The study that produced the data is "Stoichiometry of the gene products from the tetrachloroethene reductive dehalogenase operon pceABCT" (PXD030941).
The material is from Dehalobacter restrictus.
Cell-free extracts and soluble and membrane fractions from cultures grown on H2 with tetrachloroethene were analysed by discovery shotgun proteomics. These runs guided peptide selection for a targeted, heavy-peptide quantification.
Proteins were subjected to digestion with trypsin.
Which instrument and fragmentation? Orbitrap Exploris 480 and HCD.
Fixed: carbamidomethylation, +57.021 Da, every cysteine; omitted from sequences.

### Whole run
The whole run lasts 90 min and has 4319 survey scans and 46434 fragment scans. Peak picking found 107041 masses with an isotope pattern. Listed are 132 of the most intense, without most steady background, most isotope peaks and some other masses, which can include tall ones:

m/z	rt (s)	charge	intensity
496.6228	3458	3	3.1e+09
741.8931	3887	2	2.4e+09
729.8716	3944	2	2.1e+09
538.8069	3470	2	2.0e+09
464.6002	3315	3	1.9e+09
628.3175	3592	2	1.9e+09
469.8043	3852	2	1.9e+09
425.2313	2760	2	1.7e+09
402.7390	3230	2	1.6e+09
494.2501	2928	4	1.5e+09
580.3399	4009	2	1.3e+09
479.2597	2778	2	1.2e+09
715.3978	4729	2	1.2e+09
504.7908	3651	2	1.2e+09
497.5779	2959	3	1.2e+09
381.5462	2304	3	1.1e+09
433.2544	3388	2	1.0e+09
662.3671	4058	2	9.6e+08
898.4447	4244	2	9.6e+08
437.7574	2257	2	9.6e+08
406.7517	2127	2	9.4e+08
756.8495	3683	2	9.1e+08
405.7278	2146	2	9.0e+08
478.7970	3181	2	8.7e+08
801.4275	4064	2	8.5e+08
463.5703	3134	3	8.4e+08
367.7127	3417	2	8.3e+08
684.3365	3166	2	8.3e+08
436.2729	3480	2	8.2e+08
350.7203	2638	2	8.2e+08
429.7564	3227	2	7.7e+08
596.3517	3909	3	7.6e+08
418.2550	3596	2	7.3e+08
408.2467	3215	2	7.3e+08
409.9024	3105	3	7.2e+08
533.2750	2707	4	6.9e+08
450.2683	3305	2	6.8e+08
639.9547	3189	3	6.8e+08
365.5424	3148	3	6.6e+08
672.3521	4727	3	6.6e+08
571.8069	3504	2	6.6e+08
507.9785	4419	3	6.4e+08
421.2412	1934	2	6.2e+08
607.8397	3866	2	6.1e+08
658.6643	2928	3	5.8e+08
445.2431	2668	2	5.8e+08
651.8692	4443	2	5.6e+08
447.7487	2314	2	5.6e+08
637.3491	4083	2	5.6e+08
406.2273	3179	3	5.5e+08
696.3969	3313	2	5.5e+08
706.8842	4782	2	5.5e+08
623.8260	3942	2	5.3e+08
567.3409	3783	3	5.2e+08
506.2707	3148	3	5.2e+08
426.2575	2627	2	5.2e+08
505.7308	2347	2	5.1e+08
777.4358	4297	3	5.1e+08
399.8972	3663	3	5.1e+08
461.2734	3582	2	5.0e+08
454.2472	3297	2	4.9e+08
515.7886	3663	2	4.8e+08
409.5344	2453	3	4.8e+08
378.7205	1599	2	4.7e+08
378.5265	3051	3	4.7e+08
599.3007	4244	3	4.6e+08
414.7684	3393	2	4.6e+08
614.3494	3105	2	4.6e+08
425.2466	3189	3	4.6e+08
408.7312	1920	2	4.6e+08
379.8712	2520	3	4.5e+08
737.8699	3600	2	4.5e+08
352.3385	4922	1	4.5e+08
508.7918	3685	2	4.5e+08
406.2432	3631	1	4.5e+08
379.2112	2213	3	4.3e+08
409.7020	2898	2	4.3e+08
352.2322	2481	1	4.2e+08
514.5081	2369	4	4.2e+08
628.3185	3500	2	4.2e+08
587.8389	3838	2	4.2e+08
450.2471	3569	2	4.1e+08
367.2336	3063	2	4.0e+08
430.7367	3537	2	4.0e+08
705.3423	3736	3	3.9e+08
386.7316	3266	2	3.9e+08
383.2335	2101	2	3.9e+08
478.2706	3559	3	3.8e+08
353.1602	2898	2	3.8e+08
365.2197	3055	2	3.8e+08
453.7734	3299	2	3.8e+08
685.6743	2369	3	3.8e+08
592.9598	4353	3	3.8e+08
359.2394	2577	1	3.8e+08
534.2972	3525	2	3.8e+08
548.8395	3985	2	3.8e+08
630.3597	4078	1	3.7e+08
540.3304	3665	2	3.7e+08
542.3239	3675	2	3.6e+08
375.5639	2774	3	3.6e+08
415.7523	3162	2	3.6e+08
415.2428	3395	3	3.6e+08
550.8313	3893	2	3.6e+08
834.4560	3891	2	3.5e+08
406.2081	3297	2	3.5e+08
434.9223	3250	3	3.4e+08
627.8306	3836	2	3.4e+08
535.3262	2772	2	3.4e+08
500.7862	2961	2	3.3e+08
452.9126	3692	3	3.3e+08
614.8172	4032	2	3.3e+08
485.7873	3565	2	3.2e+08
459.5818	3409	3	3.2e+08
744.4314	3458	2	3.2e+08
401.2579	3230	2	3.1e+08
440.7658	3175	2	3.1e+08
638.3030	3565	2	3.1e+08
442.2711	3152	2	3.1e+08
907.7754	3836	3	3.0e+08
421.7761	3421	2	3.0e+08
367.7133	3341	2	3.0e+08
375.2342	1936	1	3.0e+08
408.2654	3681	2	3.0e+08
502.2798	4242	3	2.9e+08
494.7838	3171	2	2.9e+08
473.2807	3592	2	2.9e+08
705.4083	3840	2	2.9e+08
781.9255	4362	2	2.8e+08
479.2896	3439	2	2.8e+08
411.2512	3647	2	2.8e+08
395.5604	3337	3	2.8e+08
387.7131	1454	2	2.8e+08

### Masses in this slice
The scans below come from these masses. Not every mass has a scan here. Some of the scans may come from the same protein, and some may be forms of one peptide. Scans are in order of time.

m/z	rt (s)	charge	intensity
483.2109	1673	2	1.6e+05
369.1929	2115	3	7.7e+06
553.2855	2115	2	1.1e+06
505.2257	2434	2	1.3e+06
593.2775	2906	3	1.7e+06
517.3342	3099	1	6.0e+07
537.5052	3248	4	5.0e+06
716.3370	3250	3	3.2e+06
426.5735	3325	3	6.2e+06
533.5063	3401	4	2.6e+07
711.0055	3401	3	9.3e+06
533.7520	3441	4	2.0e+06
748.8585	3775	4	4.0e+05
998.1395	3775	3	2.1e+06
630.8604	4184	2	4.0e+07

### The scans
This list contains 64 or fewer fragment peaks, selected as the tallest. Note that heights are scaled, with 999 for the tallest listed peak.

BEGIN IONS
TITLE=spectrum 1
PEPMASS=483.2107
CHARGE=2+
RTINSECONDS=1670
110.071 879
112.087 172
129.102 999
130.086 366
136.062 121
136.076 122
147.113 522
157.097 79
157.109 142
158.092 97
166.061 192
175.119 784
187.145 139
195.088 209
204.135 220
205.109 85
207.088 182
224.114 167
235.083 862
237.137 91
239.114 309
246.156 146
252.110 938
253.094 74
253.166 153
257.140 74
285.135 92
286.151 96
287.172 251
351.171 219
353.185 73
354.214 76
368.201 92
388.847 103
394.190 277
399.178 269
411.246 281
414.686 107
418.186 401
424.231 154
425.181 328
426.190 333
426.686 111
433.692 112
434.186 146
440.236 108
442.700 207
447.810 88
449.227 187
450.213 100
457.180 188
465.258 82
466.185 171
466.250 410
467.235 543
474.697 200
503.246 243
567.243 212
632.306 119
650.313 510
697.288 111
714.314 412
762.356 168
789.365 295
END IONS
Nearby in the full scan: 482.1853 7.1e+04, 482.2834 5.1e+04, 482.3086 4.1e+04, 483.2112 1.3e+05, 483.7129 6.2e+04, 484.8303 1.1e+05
Fragment matches:
y(1)+: 147.113
y(2)+: 204.135
y(3)+: 351.171
y(5)+: 567.243
y(6)+: 714.314
y(7)++: 426.190
b(2)+: 252.110
b(3)+: 399.178
y(1)-H2O+: 129.102
y(1)-NH3+: 130.086
y(3)-CH4SO+: 287.172
y(5)-CH4SO+: 503.246
y(6)-CH4SO+: 650.313
y(6)-NH3+: 697.288
y(7)-CH4SO++: 394.190
b(2)-NH3+: 235.083
a(2)+: 224.114
parent-NH3++: 474.697
imm. H: 110.071
Proposed sequence: NHFSEM[Oxidation]GK 0.99

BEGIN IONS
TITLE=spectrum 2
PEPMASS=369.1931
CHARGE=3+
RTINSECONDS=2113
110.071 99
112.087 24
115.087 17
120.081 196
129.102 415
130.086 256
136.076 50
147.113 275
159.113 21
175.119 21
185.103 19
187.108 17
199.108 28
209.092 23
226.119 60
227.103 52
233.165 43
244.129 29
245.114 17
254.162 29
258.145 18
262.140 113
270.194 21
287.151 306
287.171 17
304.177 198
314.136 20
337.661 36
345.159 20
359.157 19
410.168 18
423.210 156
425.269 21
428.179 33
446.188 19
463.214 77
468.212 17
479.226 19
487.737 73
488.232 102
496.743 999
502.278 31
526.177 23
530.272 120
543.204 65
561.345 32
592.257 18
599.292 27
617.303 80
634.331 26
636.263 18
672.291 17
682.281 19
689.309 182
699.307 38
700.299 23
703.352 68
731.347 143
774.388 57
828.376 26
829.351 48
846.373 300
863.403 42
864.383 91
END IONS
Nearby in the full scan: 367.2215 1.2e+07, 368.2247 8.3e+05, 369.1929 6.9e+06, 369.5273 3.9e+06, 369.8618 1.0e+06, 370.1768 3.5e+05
Fragment matches:
y(1)+: 147.113
y(2)+: 262.140
y(4)+: 463.214
y(5)+: 592.257
y(6)+: 689.309
y(6)++: 345.159
y(7)++: 423.210
y(8)++: 496.743
y(1)-H2O+: 129.102
y(1)-NH3+: 130.086
y(2)-H2O+: 244.129
y(2)-NH3+: 245.114
y(3)-NH3+: 359.157
y(4)-NH3+: 446.188
y(8)-H2O++: 487.737
y(8)-NH3++: 488.232
a(2)+: 233.165
internal-PE-CO: 199.108
internal-PE-H2O: 209.092
internal-PE: 227.103
internal-RP: 254.162
internal-FR: 304.177
internal-PES: 314.136
internal-PESN: 428.179
internal-FRPE: 530.272
internal-PESND: 543.204
imm. R-NH3: 112.087
imm. F: 120.081
Proposed sequence: IFRPESNDK 0.99

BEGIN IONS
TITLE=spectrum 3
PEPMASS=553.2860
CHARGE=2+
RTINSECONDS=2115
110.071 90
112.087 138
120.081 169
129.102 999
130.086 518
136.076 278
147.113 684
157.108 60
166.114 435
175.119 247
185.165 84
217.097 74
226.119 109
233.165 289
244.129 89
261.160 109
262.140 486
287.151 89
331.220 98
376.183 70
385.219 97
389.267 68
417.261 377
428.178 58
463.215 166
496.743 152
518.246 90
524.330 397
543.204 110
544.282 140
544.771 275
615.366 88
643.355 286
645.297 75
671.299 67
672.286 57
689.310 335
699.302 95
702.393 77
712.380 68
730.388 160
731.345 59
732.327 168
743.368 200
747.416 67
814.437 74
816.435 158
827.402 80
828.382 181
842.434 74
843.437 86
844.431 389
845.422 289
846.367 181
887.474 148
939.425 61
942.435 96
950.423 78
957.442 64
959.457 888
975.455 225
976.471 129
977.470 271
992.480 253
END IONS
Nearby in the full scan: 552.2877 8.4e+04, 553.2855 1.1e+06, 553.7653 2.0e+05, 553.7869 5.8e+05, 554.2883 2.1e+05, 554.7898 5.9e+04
Same neutral mass as scan 2, at another charge and at about the same time. The peaks in common include scan 2's y(1)+, y(2)+, y(4)+, y(6)+ and y(8)++.
Fragment matches:
y(1)+: 147.113
y(2)+: 262.140
y(3)+: 376.183
y(4)+: 463.215
y(6)+: 689.310
y(8)+: 992.480
y(8)++: 496.743
b(2)+: 261.160
b(3)+: 417.261
b(5)+: 643.355
b(6)+: 730.388
b(7)+: 844.431
b(8)+: 959.457
y(1)-H2O+: 129.102
y(1)-NH3+: 130.086
y(2)-H2O+: 244.129
y(6)-H2O+: 671.299
y(6)-NH3+: 672.286
y(7)-NH3+: 828.382
y(8)-NH3+: 975.455
b(6)-H2O+: 712.380
b(7)-NH3+: 827.402
b(8)-NH3+: 942.435
a(2)+: 233.165
a(3)+: 389.267
a(5)+: 615.366
a(6)+: 702.393
a(7)+: 816.435
parent-H2O++: 544.282
parent-NH3++: 544.771
internal-PESN: 428.178
internal-PESND: 543.204
imm. R-NH3: 112.087
imm. F: 120.081
Proposed sequence: IFRPESNDK 0.99

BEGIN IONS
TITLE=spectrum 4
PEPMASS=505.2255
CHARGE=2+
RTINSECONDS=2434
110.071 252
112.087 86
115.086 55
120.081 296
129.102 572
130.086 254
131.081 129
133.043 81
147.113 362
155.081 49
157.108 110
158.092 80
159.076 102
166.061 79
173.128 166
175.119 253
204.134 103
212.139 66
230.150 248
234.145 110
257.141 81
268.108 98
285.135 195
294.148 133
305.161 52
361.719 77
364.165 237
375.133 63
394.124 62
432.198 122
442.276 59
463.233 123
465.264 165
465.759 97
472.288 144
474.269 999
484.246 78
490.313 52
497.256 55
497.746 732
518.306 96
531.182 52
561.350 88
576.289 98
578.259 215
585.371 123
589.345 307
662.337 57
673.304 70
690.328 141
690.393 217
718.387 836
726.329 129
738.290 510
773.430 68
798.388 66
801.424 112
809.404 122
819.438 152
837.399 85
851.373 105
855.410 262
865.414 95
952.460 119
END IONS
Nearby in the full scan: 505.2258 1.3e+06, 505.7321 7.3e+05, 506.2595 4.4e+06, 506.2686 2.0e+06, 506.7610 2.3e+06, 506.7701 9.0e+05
Fragment matches:
y(1)+: 147.113
y(2)+: 204.134
y(3)+: 364.165
y(4)+: 463.233
y(5)+: 578.259
y(6)+: 738.290
y(7)+: 851.373
b(2)+: 159.076
y(1)-H2O+: 129.102
y(1)-NH3+: 130.086
a(2)+: 131.081
internal-CDV: 375.133
imm. C(cam): 133.043
Proposed sequence: ASICDVCGK 0.99

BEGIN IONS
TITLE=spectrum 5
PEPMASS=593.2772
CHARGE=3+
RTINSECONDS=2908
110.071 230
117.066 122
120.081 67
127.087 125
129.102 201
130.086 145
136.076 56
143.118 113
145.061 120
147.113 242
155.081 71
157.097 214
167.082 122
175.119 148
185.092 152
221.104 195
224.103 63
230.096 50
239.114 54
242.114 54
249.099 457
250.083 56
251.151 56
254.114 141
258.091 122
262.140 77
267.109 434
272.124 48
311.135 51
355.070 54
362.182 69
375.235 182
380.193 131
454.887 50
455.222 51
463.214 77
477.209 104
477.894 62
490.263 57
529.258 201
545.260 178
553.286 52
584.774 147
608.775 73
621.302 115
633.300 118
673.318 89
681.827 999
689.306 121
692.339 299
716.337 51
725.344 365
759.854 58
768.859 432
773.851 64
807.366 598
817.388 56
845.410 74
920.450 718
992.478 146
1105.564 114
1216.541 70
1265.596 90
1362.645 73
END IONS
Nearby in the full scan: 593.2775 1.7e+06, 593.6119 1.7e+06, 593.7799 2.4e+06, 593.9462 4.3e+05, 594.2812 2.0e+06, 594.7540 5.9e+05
Relative to scan 2, this peptide measures about 672.25 Da heavier. The peaks in common include scan 2's y(1)+, y(2)+, y(4)+ and y(6)+.
Fragment matches:
y(1)+: 147.113
y(2)+: 262.140
y(4)+: 463.214
y(6)+: 689.306
y(7)+: 845.410
y(8)+: 992.478
y(9)+: 1105.564
y(9)++: 553.286
y(10)+: 1265.596
y(10)++: 633.300
y(11)+: 1362.645
y(11)++: 681.827
y(12)++: 725.344
y(13)++: 768.859
y(14)++: 817.388
b(2)+: 145.061
b(3)+: 242.114
b(10)++: 545.260
y(1)-H2O+: 129.102
y(1)-NH3+: 130.086
y(11)-NH3++: 673.318
y(12)-H2O++: 716.337
y(13)-H2O++: 759.854
b(3)-H2O+: 224.103
b(4)-H2O+: 311.135
a(2)+: 117.066
internal-GP-CO: 127.087
internal-GP: 155.081
internal-PS-CO: 157.097
internal-PS-H2O: 167.082
internal-PS: 185.092
internal-PC-CO: 230.096
internal-PSS-H2O: 254.114
internal-PC: 258.091
internal-PSS: 272.124
imm. F: 120.081
Proposed sequence: SGPSSPCIFRPESNDK 0.99

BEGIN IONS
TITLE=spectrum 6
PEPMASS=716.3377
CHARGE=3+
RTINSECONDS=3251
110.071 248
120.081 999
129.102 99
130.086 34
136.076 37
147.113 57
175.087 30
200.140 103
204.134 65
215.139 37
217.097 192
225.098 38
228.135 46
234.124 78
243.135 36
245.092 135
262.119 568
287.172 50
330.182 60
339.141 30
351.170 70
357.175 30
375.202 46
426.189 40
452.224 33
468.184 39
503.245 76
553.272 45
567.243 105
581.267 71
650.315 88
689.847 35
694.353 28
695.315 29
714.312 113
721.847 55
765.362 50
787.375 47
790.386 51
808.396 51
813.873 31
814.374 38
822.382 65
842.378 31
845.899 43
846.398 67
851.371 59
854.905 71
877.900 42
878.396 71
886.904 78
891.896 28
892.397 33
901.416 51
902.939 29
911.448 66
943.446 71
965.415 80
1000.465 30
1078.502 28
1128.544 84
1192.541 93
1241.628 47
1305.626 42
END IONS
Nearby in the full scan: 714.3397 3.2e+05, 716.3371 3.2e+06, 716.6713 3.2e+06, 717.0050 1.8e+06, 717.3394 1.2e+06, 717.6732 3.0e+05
Against scan 1, this peptide measures about 1181.58 Da heavier. Recurring here: that scan's y(1)+, y(2)+, y(3)+, y(5)+, y(6)+ and y(7)++.
Fragment matches:
y(1)+: 147.113
y(2)+: 204.134
y(3)+: 351.170
y(5)+: 567.243
y(6)+: 714.312
y(7)+: 851.371
y(7)++: 426.189
y(8)+: 965.415
y(9)+: 1078.502
y(10)+: 1192.541
y(11)+: 1305.626
y(12)++: 721.847
y(13)++: 765.362
y(14)++: 822.382
y(15)++: 886.904
y(16)++: 943.446
y(17)++: 1000.465
b(2)+: 262.119
b(3)+: 375.202
b(7)+: 842.378
y(1)-H2O+: 129.102
y(1)-NH3+: 130.086
y(3)-CH4SO+: 287.172
y(5)-CH4SO+: 503.245
y(6)-CH4SO+: 650.315
y(7)-CH4SO+: 787.375
y(8)-CH4SO+: 901.416
y(10)-CH4SO+: 1128.544
y(11)-CH4SO+: 1241.628
y(12)-CH4SO++: 689.847
y(14)-CH4SO++: 790.386
y(14)-NH3++: 813.873
y(15)-CH4SO++: 854.905
y(15)-H2O++: 877.900
y(15)-NH3++: 878.396
y(16)-CH4SO++: 911.448
b(2)-NH3+: 245.092
a(2)+: 234.124
internal-NI-CO: 200.140
internal-IE-CO: 215.139
internal-SH: 225.098
internal-NI: 228.135
internal-IE: 243.135
internal-NSH: 339.141
internal-NIE: 357.175
internal-NSHI: 452.224
internal-ENSH: 468.184
imm. H: 110.071
imm. F: 120.081
y(14)-NH3++ 13C: 814.374
Proposed sequence: FNIENSHININHFSEM[Oxidation]GK 0.99

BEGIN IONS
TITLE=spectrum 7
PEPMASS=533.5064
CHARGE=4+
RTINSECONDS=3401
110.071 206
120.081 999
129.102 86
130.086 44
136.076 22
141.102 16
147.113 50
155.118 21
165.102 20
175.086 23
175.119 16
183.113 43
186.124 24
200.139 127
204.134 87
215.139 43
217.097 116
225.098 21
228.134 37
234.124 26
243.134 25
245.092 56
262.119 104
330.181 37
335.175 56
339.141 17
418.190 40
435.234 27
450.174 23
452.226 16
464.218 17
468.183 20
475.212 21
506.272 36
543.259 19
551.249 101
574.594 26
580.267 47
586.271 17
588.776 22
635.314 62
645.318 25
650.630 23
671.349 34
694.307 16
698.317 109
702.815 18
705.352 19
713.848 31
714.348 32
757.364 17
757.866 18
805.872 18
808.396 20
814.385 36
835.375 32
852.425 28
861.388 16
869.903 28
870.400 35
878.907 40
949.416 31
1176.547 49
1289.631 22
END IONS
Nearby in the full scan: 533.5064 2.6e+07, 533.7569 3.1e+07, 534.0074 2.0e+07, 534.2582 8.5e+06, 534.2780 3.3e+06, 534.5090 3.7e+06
Compared with scan 6, this peptide measures about 15.99 Da lighter. Shared peaks include scan 6's b(2)+, y(1)+ and y(2)+. Shifted by that mass, divided by the ion's charge: that scan's y(3)+ to 335.175, y(5)+ to 551.249, y(6)+ to 698.317, y(7)+ to 835.375, y(7)++ to 418.190.
Fragment matches:
y(1)+: 147.113
y(2)+: 204.134
y(3)+: 335.175
y(4)+: 464.218
y(5)+: 551.249
y(6)+: 698.317
y(7)+: 835.375
y(7)++: 418.190
y(8)+: 949.416
y(8)++: 475.212
y(10)+: 1176.547
y(10)++: 588.776
y(11)+: 1289.631
y(11)++: 645.318
y(12)++: 713.848
y(13)++: 757.364
y(14)++: 814.385
y(14)+++: 543.259
y(15)++: 878.907
y(15)+++: 586.271
b(2)+: 262.119
y(1)-H2O+: 129.102
y(1)-NH3+: 130.086
y(2)-H2O+: 186.124
y(10)-NH3++: 580.267
y(14)-NH3++: 805.872
y(15)-H2O++: 869.903
y(15)-NH3++: 870.400
b(2)-NH3+: 245.092
a(2)+: 234.124
internal-NI-CO: 200.139
internal-IE-CO: 215.139
internal-SH: 225.098
internal-NI: 228.134
internal-IE: 243.134
internal-NSH: 339.141
internal-NSHI: 452.226
internal-ENSH: 468.183
imm. H: 110.071
imm. F: 120.081
y(12)++ 13C: 714.348
y(13)++ 13C: 757.866
Proposed sequence: FNIENSHININHFSEMGK 0.99

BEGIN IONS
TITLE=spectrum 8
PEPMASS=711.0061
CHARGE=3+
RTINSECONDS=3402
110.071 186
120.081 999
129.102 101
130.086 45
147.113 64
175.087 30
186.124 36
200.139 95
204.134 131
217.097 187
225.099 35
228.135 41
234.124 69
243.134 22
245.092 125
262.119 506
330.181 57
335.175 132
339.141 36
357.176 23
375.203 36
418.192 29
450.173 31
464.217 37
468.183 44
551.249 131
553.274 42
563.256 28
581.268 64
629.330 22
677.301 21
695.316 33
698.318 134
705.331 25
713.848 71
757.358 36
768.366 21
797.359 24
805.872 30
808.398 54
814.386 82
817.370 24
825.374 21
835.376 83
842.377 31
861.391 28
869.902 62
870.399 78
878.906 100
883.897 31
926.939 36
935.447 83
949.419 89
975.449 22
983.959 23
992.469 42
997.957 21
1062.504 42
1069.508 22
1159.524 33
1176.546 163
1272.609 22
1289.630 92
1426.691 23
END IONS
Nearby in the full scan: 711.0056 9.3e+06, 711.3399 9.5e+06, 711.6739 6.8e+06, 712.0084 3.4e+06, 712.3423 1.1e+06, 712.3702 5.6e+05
The same neutral mass as scan 7, in a different charge state and at about the same time. Shared peaks include scan 7's y(7)++, y(8)+, y(10)+, y(11)+, y(12)++, y(13)++, y(14)++ and y(15)++.
Fragment matches:
y(1)+: 147.113
y(2)+: 204.134
y(3)+: 335.175
y(4)+: 464.217
y(5)+: 551.249
y(6)+: 698.318
y(7)+: 835.376
y(7)++: 418.192
y(8)+: 949.419
y(9)+: 1062.504
y(10)+: 1176.546
y(11)+: 1289.630
y(12)+: 1426.691
y(12)++: 713.848
y(13)++: 757.358
y(14)++: 814.386
y(15)++: 878.906
y(16)++: 935.447
y(17)++: 992.469
b(2)+: 262.119
b(3)+: 375.203
b(7)+: 842.377
b(9)+: 1069.508
y(1)-H2O+: 129.102
y(1)-NH3+: 130.086
y(2)-H2O+: 186.124
y(7)-H2O+: 817.370
y(10)-NH3+: 1159.524
y(11)-NH3+: 1272.609
y(14)-NH3++: 805.872
y(15)-H2O++: 869.902
y(15)-NH3++: 870.399
y(16)-NH3++: 926.939
b(2)-NH3+: 245.092
a(2)+: 234.124
internal-NI-CO: 200.139
internal-SH: 225.099
internal-NI: 228.135
internal-IE: 243.134
internal-NSH: 339.141
internal-NIE: 357.176
internal-ENSH: 468.183
imm. H: 110.071
imm. F: 120.081
Proposed sequence: FNIENSHININHFSEMGK 0.99

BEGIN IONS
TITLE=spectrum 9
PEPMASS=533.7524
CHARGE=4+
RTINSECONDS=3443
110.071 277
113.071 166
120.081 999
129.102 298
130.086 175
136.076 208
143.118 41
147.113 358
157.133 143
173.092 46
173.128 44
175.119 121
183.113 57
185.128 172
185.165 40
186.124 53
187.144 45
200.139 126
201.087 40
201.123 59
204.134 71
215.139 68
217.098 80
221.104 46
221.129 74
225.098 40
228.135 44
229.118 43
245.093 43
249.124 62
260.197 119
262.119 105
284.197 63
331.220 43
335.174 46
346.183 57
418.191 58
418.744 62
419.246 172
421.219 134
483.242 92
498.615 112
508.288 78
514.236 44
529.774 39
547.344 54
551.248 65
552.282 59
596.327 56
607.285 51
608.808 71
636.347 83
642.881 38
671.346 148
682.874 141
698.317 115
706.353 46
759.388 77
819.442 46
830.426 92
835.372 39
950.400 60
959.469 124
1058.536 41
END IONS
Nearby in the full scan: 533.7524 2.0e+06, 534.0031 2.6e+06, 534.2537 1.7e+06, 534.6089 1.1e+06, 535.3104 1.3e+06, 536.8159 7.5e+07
Against scan 7, this peptide measures about 0.98 Da heavier. The peaks in common include that scan's b(2)+, y(1)+, y(2)+, y(3)+, y(5)+, y(6)+, y(7)+ and y(7)++. Moved by the same mass: scan 7's y(8)+ to 950.400.
Fragment matches:
y(1)+: 147.113
y(2)+: 204.134
y(3)+: 335.174
y(5)+: 551.248
y(6)+: 698.317
y(7)+: 835.372
y(7)++: 418.191
y(8)+: 950.400
b(2)+: 262.119
y(1)-H2O+: 129.102
y(1)-NH3+: 130.086
y(2)-H2O+: 186.124
b(2)-NH3+: 245.093
imm. H: 110.071
imm. F: 120.081
Proposed sequence: FNIENSHININ[Deamidated]HFSEMGK 0.70; or FNIEN[Deamidated]SHININHFSEMGK 0.10; or FNIENSHIN[Deamidated]INHFSEMGK 0.05
Too few site-determining ions to place the modification firmly.

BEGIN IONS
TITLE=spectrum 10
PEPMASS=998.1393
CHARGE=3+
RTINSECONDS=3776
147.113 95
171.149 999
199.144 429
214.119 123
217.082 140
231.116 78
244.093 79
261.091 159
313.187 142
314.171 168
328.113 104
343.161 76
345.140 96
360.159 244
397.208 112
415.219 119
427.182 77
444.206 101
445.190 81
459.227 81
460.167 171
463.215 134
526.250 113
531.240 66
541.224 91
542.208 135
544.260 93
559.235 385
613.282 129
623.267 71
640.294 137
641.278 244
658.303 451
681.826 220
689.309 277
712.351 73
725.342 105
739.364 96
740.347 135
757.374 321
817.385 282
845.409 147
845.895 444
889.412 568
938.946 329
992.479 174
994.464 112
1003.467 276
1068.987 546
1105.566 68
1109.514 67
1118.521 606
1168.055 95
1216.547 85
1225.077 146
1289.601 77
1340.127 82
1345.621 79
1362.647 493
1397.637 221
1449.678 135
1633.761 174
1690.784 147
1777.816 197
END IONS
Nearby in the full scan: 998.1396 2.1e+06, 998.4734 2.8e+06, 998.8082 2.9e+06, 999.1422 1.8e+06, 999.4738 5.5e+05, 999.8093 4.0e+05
Against scan 5, the neutral mass is about 1214.59 Da heavier. Shared peaks include scan 5's y(6)+, y(7)+, y(8)+, y(9)+, y(11)+, y(11)++, y(12)++ and y(14)++.
Fragment matches:
y(1)+: 147.113
y(4)+: 463.215
y(6)+: 689.309
y(7)+: 845.409
y(8)+: 992.479
y(9)+: 1105.566
y(11)+: 1362.647
y(11)++: 681.826
y(12)+: 1449.678
y(12)++: 725.342
y(14)+: 1633.761
y(14)++: 817.385
y(15)+: 1690.784
y(15)++: 845.895
y(16)+: 1777.816
y(16)++: 889.412
y(17)++: 938.946
y(18)++: 1003.467
y(19)++: 1068.987
y(20)++: 1118.521
y(21)++: 1168.055
y(22)++: 1225.077
y(23)++: 1289.601
y(24)++: 1340.127
y(25)++: 1397.637
b(2)+: 199.144
b(3)+: 314.171
b(4)+: 415.219
b(5)+: 544.260
b(6)+: 658.303
b(7)+: 757.374
y(11)-NH3+: 1345.621
y(18)-H2O++: 994.464
y(20)-H2O++: 1109.514
b(4)-H2O+: 397.208
b(5)-H2O+: 526.250
b(6)-H2O+: 640.294
b(6)-NH3+: 641.278
b(7)-H2O+: 739.364
b(7)-NH3+: 740.347
a(2)+: 171.149
internal-NV: 214.119
internal-DT: 217.082
internal-VM: 231.116
internal-EN: 244.093
internal-ME: 261.091
internal-NVV: 313.187
internal-ENV: 343.161
internal-TEN: 345.140
internal-VME: 360.159
internal-TENV: 444.206
internal-VDTE: 445.190
internal-VVME: 459.227
internal-DTEN: 460.167
Proposed sequence: VVDTENVVMEVSGPSSPCIFRPESNDK 0.99

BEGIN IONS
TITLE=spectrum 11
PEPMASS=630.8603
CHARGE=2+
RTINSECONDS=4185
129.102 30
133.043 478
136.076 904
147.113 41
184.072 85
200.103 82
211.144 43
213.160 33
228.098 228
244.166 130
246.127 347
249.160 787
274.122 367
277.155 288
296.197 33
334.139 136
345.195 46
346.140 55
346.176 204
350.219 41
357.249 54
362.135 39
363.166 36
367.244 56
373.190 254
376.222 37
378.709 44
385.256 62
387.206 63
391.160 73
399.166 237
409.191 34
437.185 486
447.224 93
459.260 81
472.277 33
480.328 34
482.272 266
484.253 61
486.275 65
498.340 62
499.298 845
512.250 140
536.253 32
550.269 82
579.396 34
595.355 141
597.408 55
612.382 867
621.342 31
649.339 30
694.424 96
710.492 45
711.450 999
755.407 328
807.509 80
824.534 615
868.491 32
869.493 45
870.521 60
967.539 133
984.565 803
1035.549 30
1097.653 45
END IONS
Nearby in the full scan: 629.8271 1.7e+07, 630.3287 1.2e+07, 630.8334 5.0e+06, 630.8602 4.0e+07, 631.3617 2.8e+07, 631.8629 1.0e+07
Fragment matches:
y(4)+: 499.298
y(5)+: 612.382
y(6)+: 711.450
y(7)+: 824.534
y(8)+: 984.565
y(9)+: 1097.653
b(2)+: 277.155
b(3)+: 437.185
b(4)+: 550.269
b(5)+: 649.339
y(4)-NH3+: 482.272
y(5)-NH3+: 595.355
y(6)-NH3+: 694.424
y(7)-NH3+: 807.509
y(8)-NH3+: 967.539
a(2)+: 249.160
a(3)+: 409.191
a(5)+: 621.342
internal-LP: 211.144
internal-LV: 213.160
internal-LC-CO: 246.127
internal-LC: 274.122
internal-PLR: 367.244
internal-CLV: 373.190
internal-LCL: 387.206
internal-LPLR: 480.328
internal-LCLV: 486.275
imm. C(cam): 133.043
imm. Y: 136.076
Proposed sequence: YLCLVLPLRN 0.99

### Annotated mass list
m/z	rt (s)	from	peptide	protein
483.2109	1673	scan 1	NHFSEM[Oxidation]GK	dnaN
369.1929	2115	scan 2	IFRPESNDK	dnaN
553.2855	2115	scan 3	IFRPESNDK	dnaN
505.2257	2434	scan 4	ASICDVCGK	rpmB
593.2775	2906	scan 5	SGPSSPCIFRPESNDK	dnaN
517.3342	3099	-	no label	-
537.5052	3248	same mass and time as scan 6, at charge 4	FNIENSHININHFSEM[Oxidation]GK	dnaN
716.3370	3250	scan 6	FNIENSHININHFSEM[Oxidation]GK	dnaN
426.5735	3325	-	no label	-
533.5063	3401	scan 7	FNIENSHININHFSEMGK	dnaN
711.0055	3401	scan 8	FNIENSHININHFSEMGK	dnaN
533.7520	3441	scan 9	FNIENSHININ[Deamidated]HFSEMGK (site uncertain)	dnaN
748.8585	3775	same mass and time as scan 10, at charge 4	VVDTENVVMEVSGPSSPCIFRPESNDK	dnaN
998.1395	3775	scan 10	VVDTENVVMEVSGPSSPCIFRPESNDK	dnaN
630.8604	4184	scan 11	YLCLVLPLRN	dnaN

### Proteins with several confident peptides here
- Scans 1, 2, 3, 5, 6, 7, 8, 9, 10 and 11: 6 peptides of Beta sliding clamp (dnaN, A0A857DEU1). These scans cover residues 283-300 and 329-365 of its 365 residues.